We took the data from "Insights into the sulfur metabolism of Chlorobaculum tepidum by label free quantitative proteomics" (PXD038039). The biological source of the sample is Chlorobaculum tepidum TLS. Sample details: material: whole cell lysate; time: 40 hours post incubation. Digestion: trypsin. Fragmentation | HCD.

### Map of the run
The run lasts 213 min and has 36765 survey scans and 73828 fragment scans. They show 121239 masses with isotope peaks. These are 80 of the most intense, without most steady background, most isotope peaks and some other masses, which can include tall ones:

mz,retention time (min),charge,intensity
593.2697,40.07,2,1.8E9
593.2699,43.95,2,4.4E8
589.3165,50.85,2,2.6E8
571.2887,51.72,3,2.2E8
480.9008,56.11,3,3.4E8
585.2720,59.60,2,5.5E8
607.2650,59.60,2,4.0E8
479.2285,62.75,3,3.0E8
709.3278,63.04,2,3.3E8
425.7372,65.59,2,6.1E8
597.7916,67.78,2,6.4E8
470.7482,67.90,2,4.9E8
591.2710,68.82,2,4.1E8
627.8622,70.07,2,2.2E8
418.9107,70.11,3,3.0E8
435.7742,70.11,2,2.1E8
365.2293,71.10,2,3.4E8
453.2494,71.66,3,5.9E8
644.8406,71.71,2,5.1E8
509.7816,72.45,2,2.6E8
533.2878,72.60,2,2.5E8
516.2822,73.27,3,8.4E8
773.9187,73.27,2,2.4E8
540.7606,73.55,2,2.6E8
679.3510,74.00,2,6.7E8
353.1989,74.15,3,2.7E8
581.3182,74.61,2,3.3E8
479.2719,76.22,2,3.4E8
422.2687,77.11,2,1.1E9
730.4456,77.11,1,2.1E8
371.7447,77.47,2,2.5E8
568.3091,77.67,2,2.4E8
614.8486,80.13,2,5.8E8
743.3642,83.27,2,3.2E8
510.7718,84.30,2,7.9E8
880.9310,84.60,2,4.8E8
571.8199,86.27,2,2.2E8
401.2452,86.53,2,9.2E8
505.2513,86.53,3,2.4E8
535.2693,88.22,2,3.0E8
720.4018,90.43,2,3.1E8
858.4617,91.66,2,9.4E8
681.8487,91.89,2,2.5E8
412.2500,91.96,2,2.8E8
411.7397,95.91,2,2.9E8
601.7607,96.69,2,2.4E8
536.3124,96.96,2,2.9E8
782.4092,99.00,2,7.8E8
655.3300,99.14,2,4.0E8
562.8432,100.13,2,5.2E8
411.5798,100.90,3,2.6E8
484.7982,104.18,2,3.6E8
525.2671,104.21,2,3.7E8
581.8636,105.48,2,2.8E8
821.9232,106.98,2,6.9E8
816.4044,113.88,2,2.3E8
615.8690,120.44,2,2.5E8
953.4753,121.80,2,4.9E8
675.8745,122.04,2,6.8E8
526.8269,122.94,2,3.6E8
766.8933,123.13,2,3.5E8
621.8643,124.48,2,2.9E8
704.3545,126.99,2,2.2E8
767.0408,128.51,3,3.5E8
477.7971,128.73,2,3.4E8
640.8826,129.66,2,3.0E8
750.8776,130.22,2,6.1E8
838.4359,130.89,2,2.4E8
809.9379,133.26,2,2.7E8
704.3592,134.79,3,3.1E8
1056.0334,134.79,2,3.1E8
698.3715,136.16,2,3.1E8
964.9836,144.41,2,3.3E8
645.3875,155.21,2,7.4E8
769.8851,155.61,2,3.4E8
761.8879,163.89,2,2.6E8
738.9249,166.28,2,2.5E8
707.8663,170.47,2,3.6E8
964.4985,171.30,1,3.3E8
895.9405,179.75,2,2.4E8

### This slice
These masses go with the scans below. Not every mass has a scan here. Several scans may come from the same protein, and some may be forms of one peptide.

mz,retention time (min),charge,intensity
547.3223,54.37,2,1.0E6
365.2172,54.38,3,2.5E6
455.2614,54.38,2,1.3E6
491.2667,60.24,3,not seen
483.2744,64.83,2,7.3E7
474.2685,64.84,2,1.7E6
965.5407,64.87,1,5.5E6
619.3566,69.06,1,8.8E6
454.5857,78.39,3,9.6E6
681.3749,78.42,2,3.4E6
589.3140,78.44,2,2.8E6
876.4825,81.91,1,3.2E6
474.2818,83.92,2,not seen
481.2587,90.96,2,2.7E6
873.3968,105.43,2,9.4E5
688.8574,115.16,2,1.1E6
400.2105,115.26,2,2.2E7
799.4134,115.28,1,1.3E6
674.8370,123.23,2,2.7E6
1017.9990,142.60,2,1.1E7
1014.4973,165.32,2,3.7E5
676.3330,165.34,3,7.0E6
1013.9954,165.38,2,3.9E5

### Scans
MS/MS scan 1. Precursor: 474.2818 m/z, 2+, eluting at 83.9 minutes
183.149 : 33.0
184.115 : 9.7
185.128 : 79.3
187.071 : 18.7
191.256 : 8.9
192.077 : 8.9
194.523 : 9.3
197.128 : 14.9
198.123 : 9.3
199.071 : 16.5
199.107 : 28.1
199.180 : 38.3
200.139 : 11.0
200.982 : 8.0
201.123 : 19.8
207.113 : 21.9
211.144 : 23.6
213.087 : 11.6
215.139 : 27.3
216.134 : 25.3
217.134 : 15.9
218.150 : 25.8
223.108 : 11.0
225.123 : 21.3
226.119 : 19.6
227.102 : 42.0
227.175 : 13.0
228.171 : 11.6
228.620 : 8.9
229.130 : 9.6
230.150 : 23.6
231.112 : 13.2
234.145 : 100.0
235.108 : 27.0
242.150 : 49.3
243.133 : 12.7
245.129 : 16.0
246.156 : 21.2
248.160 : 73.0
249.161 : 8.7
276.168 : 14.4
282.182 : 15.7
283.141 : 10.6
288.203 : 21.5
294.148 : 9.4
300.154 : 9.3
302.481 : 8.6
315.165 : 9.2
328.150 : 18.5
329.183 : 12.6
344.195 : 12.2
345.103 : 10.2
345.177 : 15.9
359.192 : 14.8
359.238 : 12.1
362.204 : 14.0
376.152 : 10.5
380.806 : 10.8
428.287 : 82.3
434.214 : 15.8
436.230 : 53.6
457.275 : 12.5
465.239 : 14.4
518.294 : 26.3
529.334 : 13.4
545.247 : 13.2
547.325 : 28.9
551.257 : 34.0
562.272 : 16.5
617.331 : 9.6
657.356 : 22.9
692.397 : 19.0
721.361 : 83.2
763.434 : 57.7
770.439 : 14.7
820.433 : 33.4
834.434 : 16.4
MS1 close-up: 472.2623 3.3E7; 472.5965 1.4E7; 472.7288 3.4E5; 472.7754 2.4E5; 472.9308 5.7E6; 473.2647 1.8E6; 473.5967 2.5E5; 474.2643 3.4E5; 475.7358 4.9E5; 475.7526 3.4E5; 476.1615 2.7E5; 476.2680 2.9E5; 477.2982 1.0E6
Peak labels: 218.150 [y2+ +AK], 428.287 [y4+ +PL], 529.334 [y5+ +T], 692.397 [y6+ +Y], 763.434 [y7+ +A], 185.128 [b2+ +AL], 617.331 [b6+], 200.139 [y2-H2O+], 201.123 [y2-NH3+], 228.171 [a3+]
Putative peptide: ALAYTPLAK
Confidence: near certain
Not ruled out: none
From: Polyribonucleotide nucleotidyltransferase (pnp, Q8KBY3)

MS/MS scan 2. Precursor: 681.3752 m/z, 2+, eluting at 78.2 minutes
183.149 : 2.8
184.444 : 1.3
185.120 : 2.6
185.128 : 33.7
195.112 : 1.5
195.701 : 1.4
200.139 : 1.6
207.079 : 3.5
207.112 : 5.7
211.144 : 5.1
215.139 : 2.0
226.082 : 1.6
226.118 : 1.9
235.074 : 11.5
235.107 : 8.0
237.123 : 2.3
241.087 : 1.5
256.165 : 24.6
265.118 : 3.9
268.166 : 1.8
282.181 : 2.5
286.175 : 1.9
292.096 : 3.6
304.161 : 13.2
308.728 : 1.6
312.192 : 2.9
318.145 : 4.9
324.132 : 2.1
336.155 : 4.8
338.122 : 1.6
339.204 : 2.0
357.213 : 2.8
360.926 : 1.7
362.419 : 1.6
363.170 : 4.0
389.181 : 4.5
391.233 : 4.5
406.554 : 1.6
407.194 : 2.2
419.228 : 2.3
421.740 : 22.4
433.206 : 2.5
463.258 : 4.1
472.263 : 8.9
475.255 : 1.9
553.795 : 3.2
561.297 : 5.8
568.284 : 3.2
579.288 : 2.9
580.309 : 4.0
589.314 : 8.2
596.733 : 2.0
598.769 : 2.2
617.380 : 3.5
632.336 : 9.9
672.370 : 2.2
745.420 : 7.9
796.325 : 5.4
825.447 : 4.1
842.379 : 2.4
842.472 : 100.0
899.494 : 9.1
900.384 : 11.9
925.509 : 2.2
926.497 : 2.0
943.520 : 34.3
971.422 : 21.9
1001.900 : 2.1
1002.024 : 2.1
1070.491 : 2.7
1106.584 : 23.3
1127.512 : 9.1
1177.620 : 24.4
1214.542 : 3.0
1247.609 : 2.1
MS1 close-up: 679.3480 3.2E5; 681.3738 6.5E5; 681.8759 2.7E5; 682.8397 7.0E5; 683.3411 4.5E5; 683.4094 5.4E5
Relative to scan 1, the neutral mass is about 414.19 Da heavier. The peaks in common include scan 1's b2+. Moved by the same mass: scan 1's y2+ to 632.336 (y5+ here), y4+ to 842.472 (y7+ here), y5+ to 943.520 (y8+ here), y6+ to 1106.584 (y9+ here), y7+ to 1177.620 (y10+ here).
Peak labels: 304.161 [y2+ +ER], 433.206 [y3+ +E], 561.297 [y4+ +K], 632.336 [y5+ +A], 745.420 [y6+ +L], 842.472 [y7+ +P], 421.740 [y7++], 943.520 [y8+ +T], 472.263 [y8++], 1106.584 [y9+ +Y], 553.795 [y9++], 1177.620 [y10+ +A], 589.314 [y10++], 185.128 [b2+ +AL], 256.165 [b3+ +A], 419.228 [b4+ +Y], 825.447 [y7-NH3+], 925.509 [y8-H2O+], 926.497 [y8-NH3+], 463.258 [y8-H2O++], 580.309 [y10-H2O++], 391.233 [a4+], 672.370 [precursor-H2O++], 183.149 [int. PL-CO], 200.139 [int. AK], 207.112 [int. AY-CO], 211.144 [int. PL], 235.107 [int. AY], 237.123 [int. YT-CO], 265.118 [int. YT], 282.181 [int. PLA], 312.192 [int. TPL], 318.145 [int. AYT-H2O], 336.155 [int. AYT], 475.255 [int. YTPL]
Putative peptide: ALAYTPLAKEER
Confidence: near certain
Not ruled out: none
From: Polyribonucleotide nucleotidyltransferase (pnp, Q8KBY3)

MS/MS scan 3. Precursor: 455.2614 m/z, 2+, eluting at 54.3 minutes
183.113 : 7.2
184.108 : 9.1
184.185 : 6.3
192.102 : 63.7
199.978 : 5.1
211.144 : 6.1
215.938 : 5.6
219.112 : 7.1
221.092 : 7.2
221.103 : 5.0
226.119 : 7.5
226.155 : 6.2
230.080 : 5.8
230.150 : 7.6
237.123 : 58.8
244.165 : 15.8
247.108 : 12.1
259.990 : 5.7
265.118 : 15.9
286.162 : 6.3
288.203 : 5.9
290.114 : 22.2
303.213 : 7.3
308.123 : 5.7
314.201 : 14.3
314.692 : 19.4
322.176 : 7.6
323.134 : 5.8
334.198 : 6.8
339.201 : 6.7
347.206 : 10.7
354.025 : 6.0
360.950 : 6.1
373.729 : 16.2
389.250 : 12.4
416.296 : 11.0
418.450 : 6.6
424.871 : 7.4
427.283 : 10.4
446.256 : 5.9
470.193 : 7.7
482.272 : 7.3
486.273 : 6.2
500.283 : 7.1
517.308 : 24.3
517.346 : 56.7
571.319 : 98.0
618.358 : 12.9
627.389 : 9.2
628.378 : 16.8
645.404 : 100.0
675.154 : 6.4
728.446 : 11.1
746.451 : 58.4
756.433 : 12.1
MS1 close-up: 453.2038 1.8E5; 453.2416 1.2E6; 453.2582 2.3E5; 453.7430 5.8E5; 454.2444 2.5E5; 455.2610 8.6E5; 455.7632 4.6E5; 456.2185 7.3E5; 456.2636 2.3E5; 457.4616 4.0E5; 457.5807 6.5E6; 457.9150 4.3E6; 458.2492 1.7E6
Peak labels: 303.213 [y2+ +RK], 416.296 [y3+ +I], 517.346 [y4+ +T], 645.404 [y5+ +Q], 746.451 [y6+ +T], 373.729 [y6++], 265.118 [b2+ +YT], 627.389 [y5-H2O+], 628.378 [y5-NH3+], 314.201 [y5-H2O++], 314.692 [y5-NH3++], 728.446 [y6-H2O+], 247.108 [b2-H2O+], 237.123 [a2+], 446.256 [precursor-H2O++]
Putative peptide: YTQTIRK
Confidence: near certain
Not ruled out: none
From: Polyribonucleotide nucleotidyltransferase (pnp, Q8KBY3)

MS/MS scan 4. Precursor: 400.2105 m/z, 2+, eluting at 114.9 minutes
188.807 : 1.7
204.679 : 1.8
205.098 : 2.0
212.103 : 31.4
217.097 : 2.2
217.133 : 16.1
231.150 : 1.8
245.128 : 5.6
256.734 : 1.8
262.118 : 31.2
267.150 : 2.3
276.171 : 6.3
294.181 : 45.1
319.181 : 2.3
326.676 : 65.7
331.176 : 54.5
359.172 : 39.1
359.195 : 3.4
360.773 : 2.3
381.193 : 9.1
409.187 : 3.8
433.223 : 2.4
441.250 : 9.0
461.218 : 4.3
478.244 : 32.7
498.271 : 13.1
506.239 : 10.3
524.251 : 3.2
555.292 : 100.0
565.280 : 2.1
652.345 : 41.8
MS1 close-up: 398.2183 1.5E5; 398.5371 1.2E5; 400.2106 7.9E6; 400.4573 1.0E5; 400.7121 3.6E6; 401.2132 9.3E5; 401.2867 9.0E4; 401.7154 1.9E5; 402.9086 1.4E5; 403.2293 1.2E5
Peak labels: 294.181 [y2+ +FK], 441.250 [y3+ +F], 498.271 [y4+ +G], 555.292 [y5+ +G], 652.345 [y6+ +P], 326.676 [y6++], 245.128 [b2+ +FP], 359.172 [b4+ +GG], 506.239 [b5+ +F], 276.171 [y2-H2O+], 217.133 [a2+], 331.176 [a4+], 478.244 [a5+], 205.098 [int. GF], 212.103 [int. PGG], 262.118 [int. GGF], 409.187 [int. GGFF]
Putative peptide: FPGGFFK
Confidence: near certain
Not ruled out: none
From: Polyribonucleotide nucleotidyltransferase (pnp, Q8KBY3)

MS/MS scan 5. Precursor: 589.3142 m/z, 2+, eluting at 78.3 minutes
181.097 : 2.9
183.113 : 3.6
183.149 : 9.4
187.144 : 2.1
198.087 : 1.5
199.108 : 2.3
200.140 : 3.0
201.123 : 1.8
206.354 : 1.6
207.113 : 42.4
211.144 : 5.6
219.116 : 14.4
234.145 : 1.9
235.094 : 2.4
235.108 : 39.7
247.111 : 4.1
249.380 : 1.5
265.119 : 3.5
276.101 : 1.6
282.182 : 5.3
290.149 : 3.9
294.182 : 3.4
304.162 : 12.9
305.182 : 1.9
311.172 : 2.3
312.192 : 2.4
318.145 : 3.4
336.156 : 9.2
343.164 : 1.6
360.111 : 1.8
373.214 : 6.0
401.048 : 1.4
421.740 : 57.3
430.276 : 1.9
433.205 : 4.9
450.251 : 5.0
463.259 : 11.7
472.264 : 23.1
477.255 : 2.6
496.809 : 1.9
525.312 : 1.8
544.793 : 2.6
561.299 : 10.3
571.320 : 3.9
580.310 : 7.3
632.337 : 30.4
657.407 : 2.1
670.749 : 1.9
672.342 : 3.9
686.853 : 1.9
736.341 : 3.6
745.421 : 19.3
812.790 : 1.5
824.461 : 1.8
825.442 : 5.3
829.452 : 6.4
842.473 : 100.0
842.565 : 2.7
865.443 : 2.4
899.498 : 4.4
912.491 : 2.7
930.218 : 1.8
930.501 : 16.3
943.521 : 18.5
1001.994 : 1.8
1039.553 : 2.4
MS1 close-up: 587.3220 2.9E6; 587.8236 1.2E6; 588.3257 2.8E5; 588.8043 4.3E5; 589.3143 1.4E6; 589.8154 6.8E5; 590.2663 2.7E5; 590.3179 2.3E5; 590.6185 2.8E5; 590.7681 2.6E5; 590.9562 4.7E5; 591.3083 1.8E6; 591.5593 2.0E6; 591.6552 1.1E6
Compared with scan 2, the neutral mass is about 184.12 Da lighter. The two peak together, so the shorter may have broken off the longer in the ion source. Shared peaks include that scan's y2+, y4+, y5+, y7+, y7++, y8+ and y8++. Shifted by that mass: scan 2's b4+ to 235.108 (b2+ here).
Peak labels: 304.162 [y2+ +ER], 561.299 [y4+ +KE], 632.337 [y5+ +A], 842.473 [y7+ +PL], 421.740 [y7++], 943.521 [y8+ +T], 472.264 [y8++], 235.108 [b2+ +AY], 336.156 [b3+ +T], 433.205 [b4+ +P], 745.421 [b7+ +LAK], 373.214 [b7++], 824.461 [y7-H2O+], 825.442 [y7-NH3+], 463.259 [y8-H2O++], 544.793 [y9-H2O++], 318.145 [b3-H2O+], 207.113 [a2+], 580.310 [precursor-H2O++], 181.097 [int. TP-H2O], 183.149 [int. PL-CO], 199.108 [int. TP], 200.140 [int. AK], 211.144 [int. PL], 265.119 [int. YT], 282.182 [int. PLA], 294.182 [int. TPL-H2O], 312.192 [int. TPL]
Putative peptide: AYTPLAKEER
Confidence: near certain
Not ruled out: none
From: Polyribonucleotide nucleotidyltransferase (pnp, Q8KBY3)

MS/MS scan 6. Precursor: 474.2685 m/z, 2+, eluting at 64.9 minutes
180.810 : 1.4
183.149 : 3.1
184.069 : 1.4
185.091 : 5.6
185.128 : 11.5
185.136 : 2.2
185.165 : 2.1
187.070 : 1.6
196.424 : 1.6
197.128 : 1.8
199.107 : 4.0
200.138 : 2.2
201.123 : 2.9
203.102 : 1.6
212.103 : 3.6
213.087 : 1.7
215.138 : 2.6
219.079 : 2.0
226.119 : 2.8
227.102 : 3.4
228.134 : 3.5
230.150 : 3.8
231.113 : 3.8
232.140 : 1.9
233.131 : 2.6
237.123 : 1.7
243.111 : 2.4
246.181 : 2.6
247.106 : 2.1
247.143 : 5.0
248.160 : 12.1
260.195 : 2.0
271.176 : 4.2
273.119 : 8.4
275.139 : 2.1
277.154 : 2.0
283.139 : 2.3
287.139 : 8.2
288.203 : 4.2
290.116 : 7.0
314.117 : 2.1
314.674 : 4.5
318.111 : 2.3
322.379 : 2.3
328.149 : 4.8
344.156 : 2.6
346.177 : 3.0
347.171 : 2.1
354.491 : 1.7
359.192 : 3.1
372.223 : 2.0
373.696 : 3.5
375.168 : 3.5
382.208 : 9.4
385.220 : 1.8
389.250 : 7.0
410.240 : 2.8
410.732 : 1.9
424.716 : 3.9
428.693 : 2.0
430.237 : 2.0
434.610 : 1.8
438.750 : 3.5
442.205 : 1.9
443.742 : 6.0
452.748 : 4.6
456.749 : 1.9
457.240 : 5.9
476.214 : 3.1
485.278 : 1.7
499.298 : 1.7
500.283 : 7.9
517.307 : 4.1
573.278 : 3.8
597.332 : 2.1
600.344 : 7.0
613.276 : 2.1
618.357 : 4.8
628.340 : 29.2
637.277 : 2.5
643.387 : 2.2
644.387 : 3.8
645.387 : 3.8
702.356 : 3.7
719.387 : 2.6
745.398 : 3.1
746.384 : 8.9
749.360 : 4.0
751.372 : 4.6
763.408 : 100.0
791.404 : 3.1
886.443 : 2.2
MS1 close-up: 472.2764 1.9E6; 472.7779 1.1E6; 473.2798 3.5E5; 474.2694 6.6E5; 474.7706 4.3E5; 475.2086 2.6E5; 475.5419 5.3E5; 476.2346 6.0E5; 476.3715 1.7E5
Peak labels: 288.203 [y2+ +IR], 389.250 [y3+ +T], 517.307 [y4+ +Q], 600.344 [y5+ +T[Dehydrated]], 763.408 [y6+ +Y], 382.208 [y6++], 438.750 [y7++ +I], 185.128 [b2+ +AI], 271.176 [y2-NH3+], 372.223 [y3-NH3+], 499.298 [y4-H2O+], 500.283 [y4-NH3+], 745.398 [y6-H2O+], 746.384 [y6-NH3+], 373.696 [y6-NH3++], 430.237 [y7-NH3++], 197.128 [int. TI-H2O], 212.103 [int. T[Dehydrated]Q], 215.138 [int. TI], 247.106 [int. YT[Dehydrated]], 277.154 [int. IY], 375.168 [int. YT[Dehydrated]Q], 476.214 [int. YT[Dehydrated]QT]
Putative peptide: AIYT[Dehydrated]QTIR
Confidence: likely
Not ruled out: none
From: Polyribonucleotide nucleotidyltransferase (pnp, Q8KBY3), if the peptide is right

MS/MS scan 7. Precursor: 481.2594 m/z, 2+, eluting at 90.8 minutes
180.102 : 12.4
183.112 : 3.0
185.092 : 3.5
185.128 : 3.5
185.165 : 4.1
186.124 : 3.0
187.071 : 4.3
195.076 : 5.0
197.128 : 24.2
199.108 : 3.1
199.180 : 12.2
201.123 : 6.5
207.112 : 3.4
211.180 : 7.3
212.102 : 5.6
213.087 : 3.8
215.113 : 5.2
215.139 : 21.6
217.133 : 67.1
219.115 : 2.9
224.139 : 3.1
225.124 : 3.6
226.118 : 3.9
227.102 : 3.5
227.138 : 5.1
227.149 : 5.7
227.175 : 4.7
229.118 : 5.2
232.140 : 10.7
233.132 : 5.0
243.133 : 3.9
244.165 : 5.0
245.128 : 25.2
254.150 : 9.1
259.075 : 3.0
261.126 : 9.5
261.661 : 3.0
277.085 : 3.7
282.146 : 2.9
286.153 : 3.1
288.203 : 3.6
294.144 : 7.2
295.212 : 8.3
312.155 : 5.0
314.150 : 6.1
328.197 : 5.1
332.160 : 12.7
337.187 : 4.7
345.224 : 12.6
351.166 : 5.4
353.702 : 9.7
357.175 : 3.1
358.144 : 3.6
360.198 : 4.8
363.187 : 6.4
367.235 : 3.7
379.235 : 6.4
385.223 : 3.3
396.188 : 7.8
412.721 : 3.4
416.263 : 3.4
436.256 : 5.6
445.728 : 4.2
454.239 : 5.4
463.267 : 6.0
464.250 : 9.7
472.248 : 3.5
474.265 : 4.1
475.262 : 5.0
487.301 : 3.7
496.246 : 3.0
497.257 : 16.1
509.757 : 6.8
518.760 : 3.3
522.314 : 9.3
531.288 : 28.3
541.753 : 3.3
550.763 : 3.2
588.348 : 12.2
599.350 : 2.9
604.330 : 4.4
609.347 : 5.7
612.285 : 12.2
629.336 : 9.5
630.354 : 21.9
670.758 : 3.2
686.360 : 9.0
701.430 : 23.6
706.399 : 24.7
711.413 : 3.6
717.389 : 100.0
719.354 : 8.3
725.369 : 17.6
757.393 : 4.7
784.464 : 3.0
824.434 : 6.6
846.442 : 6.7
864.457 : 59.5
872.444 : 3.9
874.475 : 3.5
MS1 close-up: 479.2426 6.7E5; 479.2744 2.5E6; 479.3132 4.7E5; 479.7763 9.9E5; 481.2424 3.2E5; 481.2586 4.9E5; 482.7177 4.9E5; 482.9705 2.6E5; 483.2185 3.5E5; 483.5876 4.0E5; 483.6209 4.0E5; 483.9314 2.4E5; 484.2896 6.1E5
Peak labels: 232.140 [y2+ +GR], 345.224 [y3+ +I], 474.265 [y4+ +E], 531.288 [y5+ +G], 630.354 [y6+ +V], 717.389 [y7+ +S], 864.457 [y8+ +F], 245.128 [b2+ +PF], 332.160 [b3+ +S], 215.113 [y2-NH3+], 328.197 [y3-NH3+], 846.442 [y8-H2O+], 314.150 [b3-H2O+], 217.133 [a2+], 187.071 [int. GE], 215.139 [int. EI-CO], 225.124 [int. EI-H2O], 243.133 [int. EI], 357.175 [int. GEIG]
Putative peptide: PFSVGEIGR
Confidence: near certain
Not ruled out: none
From: Polyribonucleotide nucleotidyltransferase (pnp, Q8KBY3)

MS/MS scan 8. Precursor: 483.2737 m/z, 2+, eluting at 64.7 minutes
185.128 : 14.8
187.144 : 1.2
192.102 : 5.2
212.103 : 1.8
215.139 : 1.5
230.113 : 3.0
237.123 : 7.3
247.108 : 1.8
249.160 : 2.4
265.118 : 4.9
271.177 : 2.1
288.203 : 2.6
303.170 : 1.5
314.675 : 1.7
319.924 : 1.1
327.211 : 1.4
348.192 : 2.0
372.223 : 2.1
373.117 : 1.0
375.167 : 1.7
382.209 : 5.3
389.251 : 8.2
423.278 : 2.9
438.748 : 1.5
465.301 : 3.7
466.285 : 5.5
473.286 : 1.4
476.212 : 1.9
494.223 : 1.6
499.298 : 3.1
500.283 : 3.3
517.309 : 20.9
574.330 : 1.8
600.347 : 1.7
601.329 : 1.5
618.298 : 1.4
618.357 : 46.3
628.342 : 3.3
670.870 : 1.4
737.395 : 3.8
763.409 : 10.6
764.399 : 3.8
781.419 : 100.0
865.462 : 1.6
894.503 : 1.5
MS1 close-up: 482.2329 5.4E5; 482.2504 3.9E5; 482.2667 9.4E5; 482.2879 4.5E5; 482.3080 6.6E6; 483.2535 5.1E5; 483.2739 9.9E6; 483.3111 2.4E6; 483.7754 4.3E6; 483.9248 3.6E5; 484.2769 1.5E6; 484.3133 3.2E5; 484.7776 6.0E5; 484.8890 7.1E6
Peak labels: 288.203 [y2+ +IR], 389.251 [y3+ +T], 517.309 [y4+ +Q], 618.357 [y5+ +T], 781.419 [y6+ +Y], 894.503 [y7+ +I], 185.128 [b2+ +AI], 348.192 [b3+ +Y], 271.177 [y2-NH3+], 372.223 [y3-NH3+], 499.298 [y4-H2O+], 500.283 [y4-NH3+], 600.347 [y5-H2O+], 601.329 [y5-NH3+], 763.409 [y6-H2O+], 764.399 [y6-NH3+], 382.209 [y6-H2O++], 438.748 [y7-H2O++], 187.144 [int. TI-CO], 212.103 [int. TQ-H2O], 215.139 [int. TI], 230.113 [int. TQ], 237.123 [int. YT-CO], 247.108 [int. YT-H2O], 265.118 [int. YT], 494.223 [int. YTQT]
Putative peptide: AIYTQTIR
Confidence: near certain
Not ruled out: none
From: Polyribonucleotide nucleotidyltransferase (pnp, Q8KBY3)

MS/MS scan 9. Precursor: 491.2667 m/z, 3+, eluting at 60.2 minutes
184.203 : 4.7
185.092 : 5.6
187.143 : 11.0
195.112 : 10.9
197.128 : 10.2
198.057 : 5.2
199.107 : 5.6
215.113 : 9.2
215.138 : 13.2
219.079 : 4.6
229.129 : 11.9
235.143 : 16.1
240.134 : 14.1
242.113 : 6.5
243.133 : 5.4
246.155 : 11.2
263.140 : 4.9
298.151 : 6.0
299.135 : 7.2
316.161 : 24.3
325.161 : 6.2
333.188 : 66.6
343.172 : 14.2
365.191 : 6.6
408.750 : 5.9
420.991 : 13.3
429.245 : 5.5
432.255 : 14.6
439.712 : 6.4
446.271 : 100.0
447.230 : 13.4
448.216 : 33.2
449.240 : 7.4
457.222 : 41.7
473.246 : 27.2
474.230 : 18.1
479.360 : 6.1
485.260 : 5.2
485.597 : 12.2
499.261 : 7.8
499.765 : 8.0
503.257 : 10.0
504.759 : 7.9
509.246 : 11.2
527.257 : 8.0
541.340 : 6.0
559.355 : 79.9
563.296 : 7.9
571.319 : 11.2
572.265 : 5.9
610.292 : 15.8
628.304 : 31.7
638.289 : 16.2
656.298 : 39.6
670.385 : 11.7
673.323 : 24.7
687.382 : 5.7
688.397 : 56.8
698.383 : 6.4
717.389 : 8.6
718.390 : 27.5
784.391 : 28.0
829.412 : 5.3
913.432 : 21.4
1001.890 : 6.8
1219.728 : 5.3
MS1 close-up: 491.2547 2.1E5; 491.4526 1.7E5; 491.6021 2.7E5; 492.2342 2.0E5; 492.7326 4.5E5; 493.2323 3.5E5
Peak labels: 246.155 [y2+ +AR], 333.188 [y3+ +S], 446.271 [y4+ +L], 559.355 [y5+ +I], 688.397 [y6+ +E], 408.750 [y7++ +K], 343.172 [b3+ +EGR], 527.257 [b5+ +PS], 656.298 [b6+ +E], 784.391 [b7+ +K], 913.432 [b8+ +E], 457.222 [b8++], 229.129 [y2-NH3+], 316.161 [y3-NH3+], 429.245 [y4-NH3+], 541.340 [y5-H2O+], 670.385 [y6-H2O+], 325.161 [b3-H2O+], 509.246 [b5-H2O+], 638.289 [b6-H2O+], 448.216 [b8-H2O++], 504.759 [b9-H2O++], 499.261 [a5+], 628.304 [a6+], 485.260 [precursor-H2O+++], 185.092 [int. PS], 215.138 [int. EI-CO], 243.133 [int. EI]
Putative peptide: EGRPSEKEILSAR
Confidence: near certain
Not ruled out: none
From: Polyribonucleotide nucleotidyltransferase (pnp, Q8KBY3)

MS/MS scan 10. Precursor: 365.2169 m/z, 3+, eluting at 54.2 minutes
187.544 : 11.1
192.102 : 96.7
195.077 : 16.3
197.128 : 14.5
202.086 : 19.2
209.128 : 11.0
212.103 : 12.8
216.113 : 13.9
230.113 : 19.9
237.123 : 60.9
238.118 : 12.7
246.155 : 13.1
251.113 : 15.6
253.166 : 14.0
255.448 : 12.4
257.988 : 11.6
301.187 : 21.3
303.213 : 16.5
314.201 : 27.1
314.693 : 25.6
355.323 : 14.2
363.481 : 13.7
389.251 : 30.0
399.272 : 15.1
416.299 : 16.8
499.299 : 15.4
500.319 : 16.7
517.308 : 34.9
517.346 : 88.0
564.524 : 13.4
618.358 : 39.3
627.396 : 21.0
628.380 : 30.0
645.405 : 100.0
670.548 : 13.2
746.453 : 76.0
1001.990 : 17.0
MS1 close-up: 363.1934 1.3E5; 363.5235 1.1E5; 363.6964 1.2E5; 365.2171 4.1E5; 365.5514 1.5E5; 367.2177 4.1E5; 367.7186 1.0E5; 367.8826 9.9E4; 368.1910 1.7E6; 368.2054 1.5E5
Against scan 8, this peptide measures about 128.10 Da heavier. Moved by the same mass: scan 8's y2+ to 416.299 (y3+ here), y3+ to 517.346 (y4+ here), y4+ to 645.405 (y5+ here), y5+ to 746.453 (y6+ here).
Peak labels: 303.213 [y2+ +RK], 416.299 [y3+ +I], 517.346 [y4+ +T], 645.405 [y5+ +Q], 746.453 [y6+ +T], 399.272 [y3-NH3+], 500.319 [y4-NH3+], 627.396 [y5-H2O+], 628.380 [y5-NH3+], 314.201 [y5-H2O++], 314.693 [y5-NH3++], 212.103 [int. TQ-H2O], 230.113 [int. TQ], 499.299 [int. QTIR]
Putative peptide: AIYTQTIRK
Confidence: near certain
Not ruled out: none
From: Polyribonucleotide nucleotidyltransferase (pnp, Q8KBY3)

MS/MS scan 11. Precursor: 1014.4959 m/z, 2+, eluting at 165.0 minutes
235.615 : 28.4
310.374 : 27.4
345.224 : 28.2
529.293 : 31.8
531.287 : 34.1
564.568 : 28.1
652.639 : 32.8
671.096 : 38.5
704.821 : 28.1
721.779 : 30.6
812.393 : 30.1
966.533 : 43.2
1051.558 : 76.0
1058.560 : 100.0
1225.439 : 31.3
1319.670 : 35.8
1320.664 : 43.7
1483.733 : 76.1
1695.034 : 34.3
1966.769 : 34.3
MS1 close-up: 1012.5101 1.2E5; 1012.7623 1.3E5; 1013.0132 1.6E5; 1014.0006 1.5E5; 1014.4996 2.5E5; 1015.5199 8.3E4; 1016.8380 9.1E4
Peak labels: 345.224 [y3+ +IGR], 531.287 [y5+ +GE], 1058.560 [y10+], 1319.670 [y12+ +NF], 1320.664 [y12+ M+1]
Putative peptide: FM[Oxidation]LHYNFPPFSVGEIGR selected as M+1
Confidence: likely
Not ruled out: FM[Oxidation]LHYN[Deamidated]FPPFSVGEIGR [long shot]
Deamidation and a 13C precursor both add about 1 Da.
From: Polyribonucleotide nucleotidyltransferase (pnp, Q8KBY3)

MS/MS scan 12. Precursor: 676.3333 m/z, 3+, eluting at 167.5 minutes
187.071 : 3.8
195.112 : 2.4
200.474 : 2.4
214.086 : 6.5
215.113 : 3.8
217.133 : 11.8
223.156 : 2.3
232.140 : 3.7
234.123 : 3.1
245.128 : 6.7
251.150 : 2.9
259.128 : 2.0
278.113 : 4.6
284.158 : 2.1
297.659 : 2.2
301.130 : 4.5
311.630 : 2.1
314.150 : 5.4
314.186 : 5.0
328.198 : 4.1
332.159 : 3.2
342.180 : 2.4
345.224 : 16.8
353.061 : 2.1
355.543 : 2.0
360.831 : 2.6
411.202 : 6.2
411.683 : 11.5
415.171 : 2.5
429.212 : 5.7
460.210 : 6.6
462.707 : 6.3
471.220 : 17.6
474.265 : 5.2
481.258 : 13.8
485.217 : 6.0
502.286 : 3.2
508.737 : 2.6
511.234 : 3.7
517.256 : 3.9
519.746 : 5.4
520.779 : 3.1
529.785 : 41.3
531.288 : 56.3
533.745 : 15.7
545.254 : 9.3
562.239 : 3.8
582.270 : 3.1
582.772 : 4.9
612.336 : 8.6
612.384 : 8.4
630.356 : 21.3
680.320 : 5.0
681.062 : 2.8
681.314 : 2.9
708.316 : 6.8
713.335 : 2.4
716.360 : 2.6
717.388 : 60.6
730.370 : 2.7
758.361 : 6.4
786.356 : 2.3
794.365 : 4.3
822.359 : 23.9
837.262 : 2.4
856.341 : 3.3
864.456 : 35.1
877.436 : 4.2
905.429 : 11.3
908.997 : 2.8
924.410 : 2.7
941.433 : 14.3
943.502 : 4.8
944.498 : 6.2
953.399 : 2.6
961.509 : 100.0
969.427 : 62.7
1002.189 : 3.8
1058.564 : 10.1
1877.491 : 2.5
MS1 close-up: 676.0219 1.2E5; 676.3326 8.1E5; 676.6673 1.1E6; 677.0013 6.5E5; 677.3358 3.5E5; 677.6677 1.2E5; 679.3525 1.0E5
Against scan 7, this peptide measures about 1065.47 Da heavier. The peaks in common include scan 7's y2+, y3+, y4+, y5+, y6+, y7+ and y8+.
Peak labels: 232.140 [y2+ +GR], 345.224 [y3+ +I], 474.265 [y4+ +E], 531.288 [y5+ +G], 630.356 [y6+ +V], 717.388 [y7+ +S], 864.456 [y8+ +F], 961.509 [y9+ +P], 481.258 [y9++], 1058.564 [y10+ +P], 529.785 [y10++], 545.254 [b4+], 708.316 [b5+ +Y], 822.359 [b6+ +N], 411.683 [b6++], 969.427 [b7+ +F], 485.217 [b7++], 533.745 [b8++ +P], 582.270 [b9++ +P], 215.113 [y2-NH3+], 328.198 [y3-NH3+], 943.502 [y9-H2O+], 520.779 [y10-H2O++], 758.361 [b6-CH4SO+], 905.429 [b7-CH4SO+], 517.256 [a4+], 680.320 [a5+], 794.365 [a6+], 941.433 [a7+], 187.071 [int. GE], 195.112 [int. PP], 217.133 [int. FP-CO], 223.156 [int. LH-CO], 245.128 [int. FP], 251.150 [int. LH], 278.113 [int. YN], 301.130 [int. HY], 314.150 [int. PFS-H2O], 332.159 [int. PFS], 342.180 [int. FPP], 415.171 [int. HYN], 429.212 [int. PPFS], 562.239 [int. HYNF]
Putative peptide: FM[Oxidation]LHYNFPPFSVGEIGR
Confidence: near certain
Not ruled out: none
From: Polyribonucleotide nucleotidyltransferase (pnp, Q8KBY3)

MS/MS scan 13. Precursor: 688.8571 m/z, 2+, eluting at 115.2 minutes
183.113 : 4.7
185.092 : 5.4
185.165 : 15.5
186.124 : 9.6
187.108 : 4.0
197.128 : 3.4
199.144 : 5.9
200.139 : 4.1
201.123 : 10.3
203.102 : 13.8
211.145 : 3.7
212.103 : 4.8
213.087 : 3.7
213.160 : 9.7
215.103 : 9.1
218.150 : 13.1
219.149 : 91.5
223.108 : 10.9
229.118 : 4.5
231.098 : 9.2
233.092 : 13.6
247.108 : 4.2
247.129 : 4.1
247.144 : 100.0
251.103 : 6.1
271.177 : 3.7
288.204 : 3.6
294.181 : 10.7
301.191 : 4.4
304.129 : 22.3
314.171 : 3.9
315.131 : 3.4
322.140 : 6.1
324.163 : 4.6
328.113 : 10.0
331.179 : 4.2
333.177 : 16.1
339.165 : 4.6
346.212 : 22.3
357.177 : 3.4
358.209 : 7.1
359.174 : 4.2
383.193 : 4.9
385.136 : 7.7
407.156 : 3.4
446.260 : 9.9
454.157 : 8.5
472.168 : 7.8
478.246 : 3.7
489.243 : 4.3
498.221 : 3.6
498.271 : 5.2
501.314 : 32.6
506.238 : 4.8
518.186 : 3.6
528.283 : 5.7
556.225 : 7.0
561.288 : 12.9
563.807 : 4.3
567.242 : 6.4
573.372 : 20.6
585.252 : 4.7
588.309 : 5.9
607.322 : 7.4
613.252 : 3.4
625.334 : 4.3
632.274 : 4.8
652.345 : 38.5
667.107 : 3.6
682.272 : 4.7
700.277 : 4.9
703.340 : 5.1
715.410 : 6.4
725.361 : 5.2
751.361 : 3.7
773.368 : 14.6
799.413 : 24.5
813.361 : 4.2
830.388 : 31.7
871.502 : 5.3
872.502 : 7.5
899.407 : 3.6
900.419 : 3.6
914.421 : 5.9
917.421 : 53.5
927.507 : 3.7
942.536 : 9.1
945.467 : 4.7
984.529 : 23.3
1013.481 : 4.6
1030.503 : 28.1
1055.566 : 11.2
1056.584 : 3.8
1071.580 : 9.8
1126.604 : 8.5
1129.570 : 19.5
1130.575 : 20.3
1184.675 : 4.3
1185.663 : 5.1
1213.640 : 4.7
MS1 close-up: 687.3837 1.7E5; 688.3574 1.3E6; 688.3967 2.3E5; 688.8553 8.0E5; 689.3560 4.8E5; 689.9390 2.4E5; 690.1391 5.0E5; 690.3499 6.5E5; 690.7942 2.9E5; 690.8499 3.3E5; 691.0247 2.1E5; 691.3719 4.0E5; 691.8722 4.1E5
Compared with scan 4, the neutral mass is about 577.29 Da heavier. Shared peaks include scan 4's y2+, y4+ and y6+.
Peak labels: 294.181 [y2+ +FK], 498.271 [y4+ +GF], 652.345 [y6+ +PG], 799.413 [y7+ +F], 927.507 [y8+ +K], 984.529 [y9+ +G], 1055.566 [y10+ +A], 528.283 [y10++], 1126.604 [y11+ +A], 563.807 [y11++], 1213.640 [y12+ +S], 607.322 [y12++], 251.103 [b2+ +YS], 322.140 [b3+ +A], 725.361 [b7+], 233.092 [b2-H2O+], 304.129 [b3-H2O+], 223.108 [a2+]
Putative peptide: YSAAGKFPGGFFK
Confidence: very likely
Not ruled out: none
From: Polyribonucleotide nucleotidyltransferase (pnp, Q8KBY3)
Likely interfering peptide: FVVLSGPDDLDAK (2+), giving 218.150 [y2+], 247.144 [b2+], 333.177 [y3+], 346.212 [b3+], 446.260 [y4+], 561.288 [y5+], 773.368 [y7+], 830.388 [y8+], 917.421 [y9+], 1030.503 [y10+], 1129.570 [y11+]

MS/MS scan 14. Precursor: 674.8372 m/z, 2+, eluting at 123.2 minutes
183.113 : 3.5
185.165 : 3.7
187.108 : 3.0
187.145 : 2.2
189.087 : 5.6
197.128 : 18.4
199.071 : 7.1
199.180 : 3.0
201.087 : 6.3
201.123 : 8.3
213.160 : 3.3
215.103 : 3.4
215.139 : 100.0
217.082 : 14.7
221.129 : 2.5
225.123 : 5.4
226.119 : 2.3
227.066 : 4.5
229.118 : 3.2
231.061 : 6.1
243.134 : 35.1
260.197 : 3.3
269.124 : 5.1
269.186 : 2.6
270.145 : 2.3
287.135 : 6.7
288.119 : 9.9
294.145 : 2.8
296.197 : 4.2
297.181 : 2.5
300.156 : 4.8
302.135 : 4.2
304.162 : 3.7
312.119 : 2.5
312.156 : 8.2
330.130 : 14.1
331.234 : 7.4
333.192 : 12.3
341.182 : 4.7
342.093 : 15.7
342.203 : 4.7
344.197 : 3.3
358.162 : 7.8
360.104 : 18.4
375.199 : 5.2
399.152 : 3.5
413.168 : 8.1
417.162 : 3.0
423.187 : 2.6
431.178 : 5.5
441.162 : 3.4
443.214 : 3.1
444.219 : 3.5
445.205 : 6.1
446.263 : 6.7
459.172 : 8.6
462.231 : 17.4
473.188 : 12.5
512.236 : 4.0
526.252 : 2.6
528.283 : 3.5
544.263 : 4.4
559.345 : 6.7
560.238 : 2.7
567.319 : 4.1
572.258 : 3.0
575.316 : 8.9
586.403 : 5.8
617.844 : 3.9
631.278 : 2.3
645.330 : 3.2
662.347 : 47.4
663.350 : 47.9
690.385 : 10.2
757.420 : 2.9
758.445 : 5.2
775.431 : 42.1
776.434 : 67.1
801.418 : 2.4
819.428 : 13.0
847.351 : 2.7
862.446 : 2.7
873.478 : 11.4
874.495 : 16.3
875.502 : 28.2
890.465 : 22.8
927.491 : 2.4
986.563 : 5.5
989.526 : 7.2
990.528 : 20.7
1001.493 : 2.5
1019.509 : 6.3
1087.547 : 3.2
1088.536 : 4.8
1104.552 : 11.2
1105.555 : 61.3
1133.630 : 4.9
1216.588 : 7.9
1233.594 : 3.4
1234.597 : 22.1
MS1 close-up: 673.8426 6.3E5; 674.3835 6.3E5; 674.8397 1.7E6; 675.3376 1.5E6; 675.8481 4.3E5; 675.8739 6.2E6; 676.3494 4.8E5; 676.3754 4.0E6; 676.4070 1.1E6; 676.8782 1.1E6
Peak labels: 260.197 [y2+ +IK], 331.234 [y3+ +A], 446.263 [y4+ +D], 559.345 [y5+ +L], 690.385 [y6+ +M], 819.428 [y7+ +E], 890.465 [y8+ +A], 1019.509 [y9+ +E], 243.134 [b2+ +EI], 801.418 [y7-H2O+], 1001.493 [y9-H2O+], 1088.536 [y10-H2O+], 225.123 [b2-H2O+], 312.156 [b3-H2O+], 512.236 [b5-H2O+], 215.139 [a2+], 288.119 [int. SEA], 300.156 [int. LDA], 312.119 [int. EAE-H2O], 330.130 [int. EAE], 417.162 [int. SEAE]
Putative peptide: EISEAEMLDAIK
Confidence: near certain
Not ruled out: none
From: Polyribonucleotide nucleotidyltransferase (pnp, Q8KBY3)

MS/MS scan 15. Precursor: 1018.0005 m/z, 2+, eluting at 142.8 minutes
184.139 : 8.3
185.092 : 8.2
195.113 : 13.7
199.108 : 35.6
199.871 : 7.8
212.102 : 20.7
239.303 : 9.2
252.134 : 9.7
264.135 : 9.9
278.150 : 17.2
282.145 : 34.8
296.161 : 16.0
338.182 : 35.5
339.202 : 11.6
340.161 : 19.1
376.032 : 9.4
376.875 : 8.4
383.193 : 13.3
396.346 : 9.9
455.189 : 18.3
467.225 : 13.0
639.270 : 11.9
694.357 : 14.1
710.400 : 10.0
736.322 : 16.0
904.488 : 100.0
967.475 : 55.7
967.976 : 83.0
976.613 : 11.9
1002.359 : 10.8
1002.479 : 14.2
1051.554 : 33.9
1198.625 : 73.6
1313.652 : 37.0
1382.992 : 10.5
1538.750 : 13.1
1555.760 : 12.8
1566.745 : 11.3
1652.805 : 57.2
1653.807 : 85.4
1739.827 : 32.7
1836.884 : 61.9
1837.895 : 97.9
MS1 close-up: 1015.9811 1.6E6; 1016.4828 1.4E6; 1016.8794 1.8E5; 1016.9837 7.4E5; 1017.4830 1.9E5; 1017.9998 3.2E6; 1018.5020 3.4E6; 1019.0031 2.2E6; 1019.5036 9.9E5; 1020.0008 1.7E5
Peak labels: 338.182 [y2+ +YR], 467.225 [y3+ +E], 694.357 [y5+ +QV], 904.488 [y7+ +PL], 1051.554 [y8+ +F], 1198.625 [y9+ +F], 1313.652 [y10+ +D], 1555.760 [y12+ +NQ], 1652.805 [y13+ +P], 1739.827 [y14+ +S], 1836.884 [y15+ +P], 967.475 [y16++ +P], 199.108 [b2+ +TP], 296.161 [b3+ +P], 383.193 [b4+ +S], 278.150 [b3-H2O+], 185.092 [int. PS], 195.113 [int. PP], 212.102 [int. PN], 264.135 [int. PPS-H2O], 282.145 [int. PPS], 339.202 [int. PLQ], 340.161 [int. PNQ], 455.189 [int. PNQD], 639.270 [int. PSPNQD], 967.976 [y16++ M+1], 1653.807 [y13+ M+1], 1837.895 [y15+ M+1]
Putative peptide: TPPSPNQDFFPLQVEYR
Confidence: near certain
Not ruled out: none
From: Polyribonucleotide nucleotidyltransferase (pnp, Q8KBY3)

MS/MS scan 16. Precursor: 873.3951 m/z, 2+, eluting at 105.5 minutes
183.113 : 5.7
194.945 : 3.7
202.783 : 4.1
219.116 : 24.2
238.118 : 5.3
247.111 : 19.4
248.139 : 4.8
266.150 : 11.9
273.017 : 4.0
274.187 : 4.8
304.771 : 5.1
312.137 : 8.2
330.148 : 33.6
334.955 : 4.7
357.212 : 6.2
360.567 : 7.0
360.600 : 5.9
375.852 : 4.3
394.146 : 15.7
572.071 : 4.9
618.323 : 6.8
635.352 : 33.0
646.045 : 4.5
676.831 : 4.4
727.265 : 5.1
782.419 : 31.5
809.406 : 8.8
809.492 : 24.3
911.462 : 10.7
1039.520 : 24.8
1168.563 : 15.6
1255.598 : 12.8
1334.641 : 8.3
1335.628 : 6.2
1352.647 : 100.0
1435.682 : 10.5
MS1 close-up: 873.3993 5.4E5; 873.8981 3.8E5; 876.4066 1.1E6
Peak labels: 274.187 [y2+ +VR], 635.352 [y5+ +PYT], 782.419 [y6+ +F], 911.462 [y7+ +E], 1039.520 [y8+ +Q], 1168.563 [y9+ +E], 1255.598 [y10+ +S], 1352.647 [y11+ +P], 676.831 [y11++], 247.111 [b2+ +M[Oxidation]V], 394.146 [b3+ +M[Oxidation]], 618.323 [y5-NH3+], 1334.641 [y11-H2O+], 1335.628 [y11-NH3+], 1435.682 [y12-CH4SO+], 183.113 [b2-CH4SO+], 330.148 [b3-CH4SO+], 219.116 [a2+]
Putative peptide: M[Oxidation]VM[Oxidation]PSEQEFPYTVR
Confidence: near certain
Not ruled out: none
From: Polyribonucleotide nucleotidyltransferase (pnp, Q8KBY3)

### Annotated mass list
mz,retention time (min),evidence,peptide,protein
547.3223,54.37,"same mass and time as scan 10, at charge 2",AIYTQTIRK,pnp
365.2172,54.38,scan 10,AIYTQTIRK,pnp
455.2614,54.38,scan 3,YTQTIRK,pnp
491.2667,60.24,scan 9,EGRPSEKEILSAR,pnp
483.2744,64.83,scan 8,AIYTQTIR,pnp
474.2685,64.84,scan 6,AIYT[Dehydrated]QTIR (uncertain),"pnp, if the peptide is right"
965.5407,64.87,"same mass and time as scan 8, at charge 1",AIYTQTIR,pnp
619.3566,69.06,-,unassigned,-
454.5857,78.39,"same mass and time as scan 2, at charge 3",ALAYTPLAKEER,pnp
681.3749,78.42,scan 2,ALAYTPLAKEER,pnp
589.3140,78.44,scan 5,AYTPLAKEER,pnp
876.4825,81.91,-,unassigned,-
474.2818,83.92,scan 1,ALAYTPLAK,pnp
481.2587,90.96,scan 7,PFSVGEIGR,pnp
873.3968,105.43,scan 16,M[Oxidation]VM[Oxidation]PSEQEFPYTVR,pnp
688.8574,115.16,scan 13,YSAAGKFPGGFFK,pnp
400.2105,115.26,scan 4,FPGGFFK,pnp
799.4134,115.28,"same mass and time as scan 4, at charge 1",FPGGFFK,pnp
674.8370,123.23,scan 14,EISEAEMLDAIK,pnp
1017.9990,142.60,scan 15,TPPSPNQDFFPLQVEYR,pnp
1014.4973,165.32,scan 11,FM[Oxidation]LHYNFPPFSVGEIGR selected as M+1 (uncertain),pnp
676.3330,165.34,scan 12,FM[Oxidation]LHYNFPPFSVGEIGR,pnp
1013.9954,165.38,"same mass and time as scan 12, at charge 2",FM[Oxidation]LHYNFPPFSVGEIGR,pnp

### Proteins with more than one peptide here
- Scans 1, 2, 3, 4, 5, 7, 8, 9, 10, 11, 12, 13, 14, 15 and 16: 14 peptides of Polyribonucleotide nucleotidyltransferase (pnp, Q8KBY3). These scans cover residues 48-64, 67-79, 81-93, 195-206, 256-267, 273-281, 393-409 and 430-443 of its 733 residues. Scan 6 may belong here too.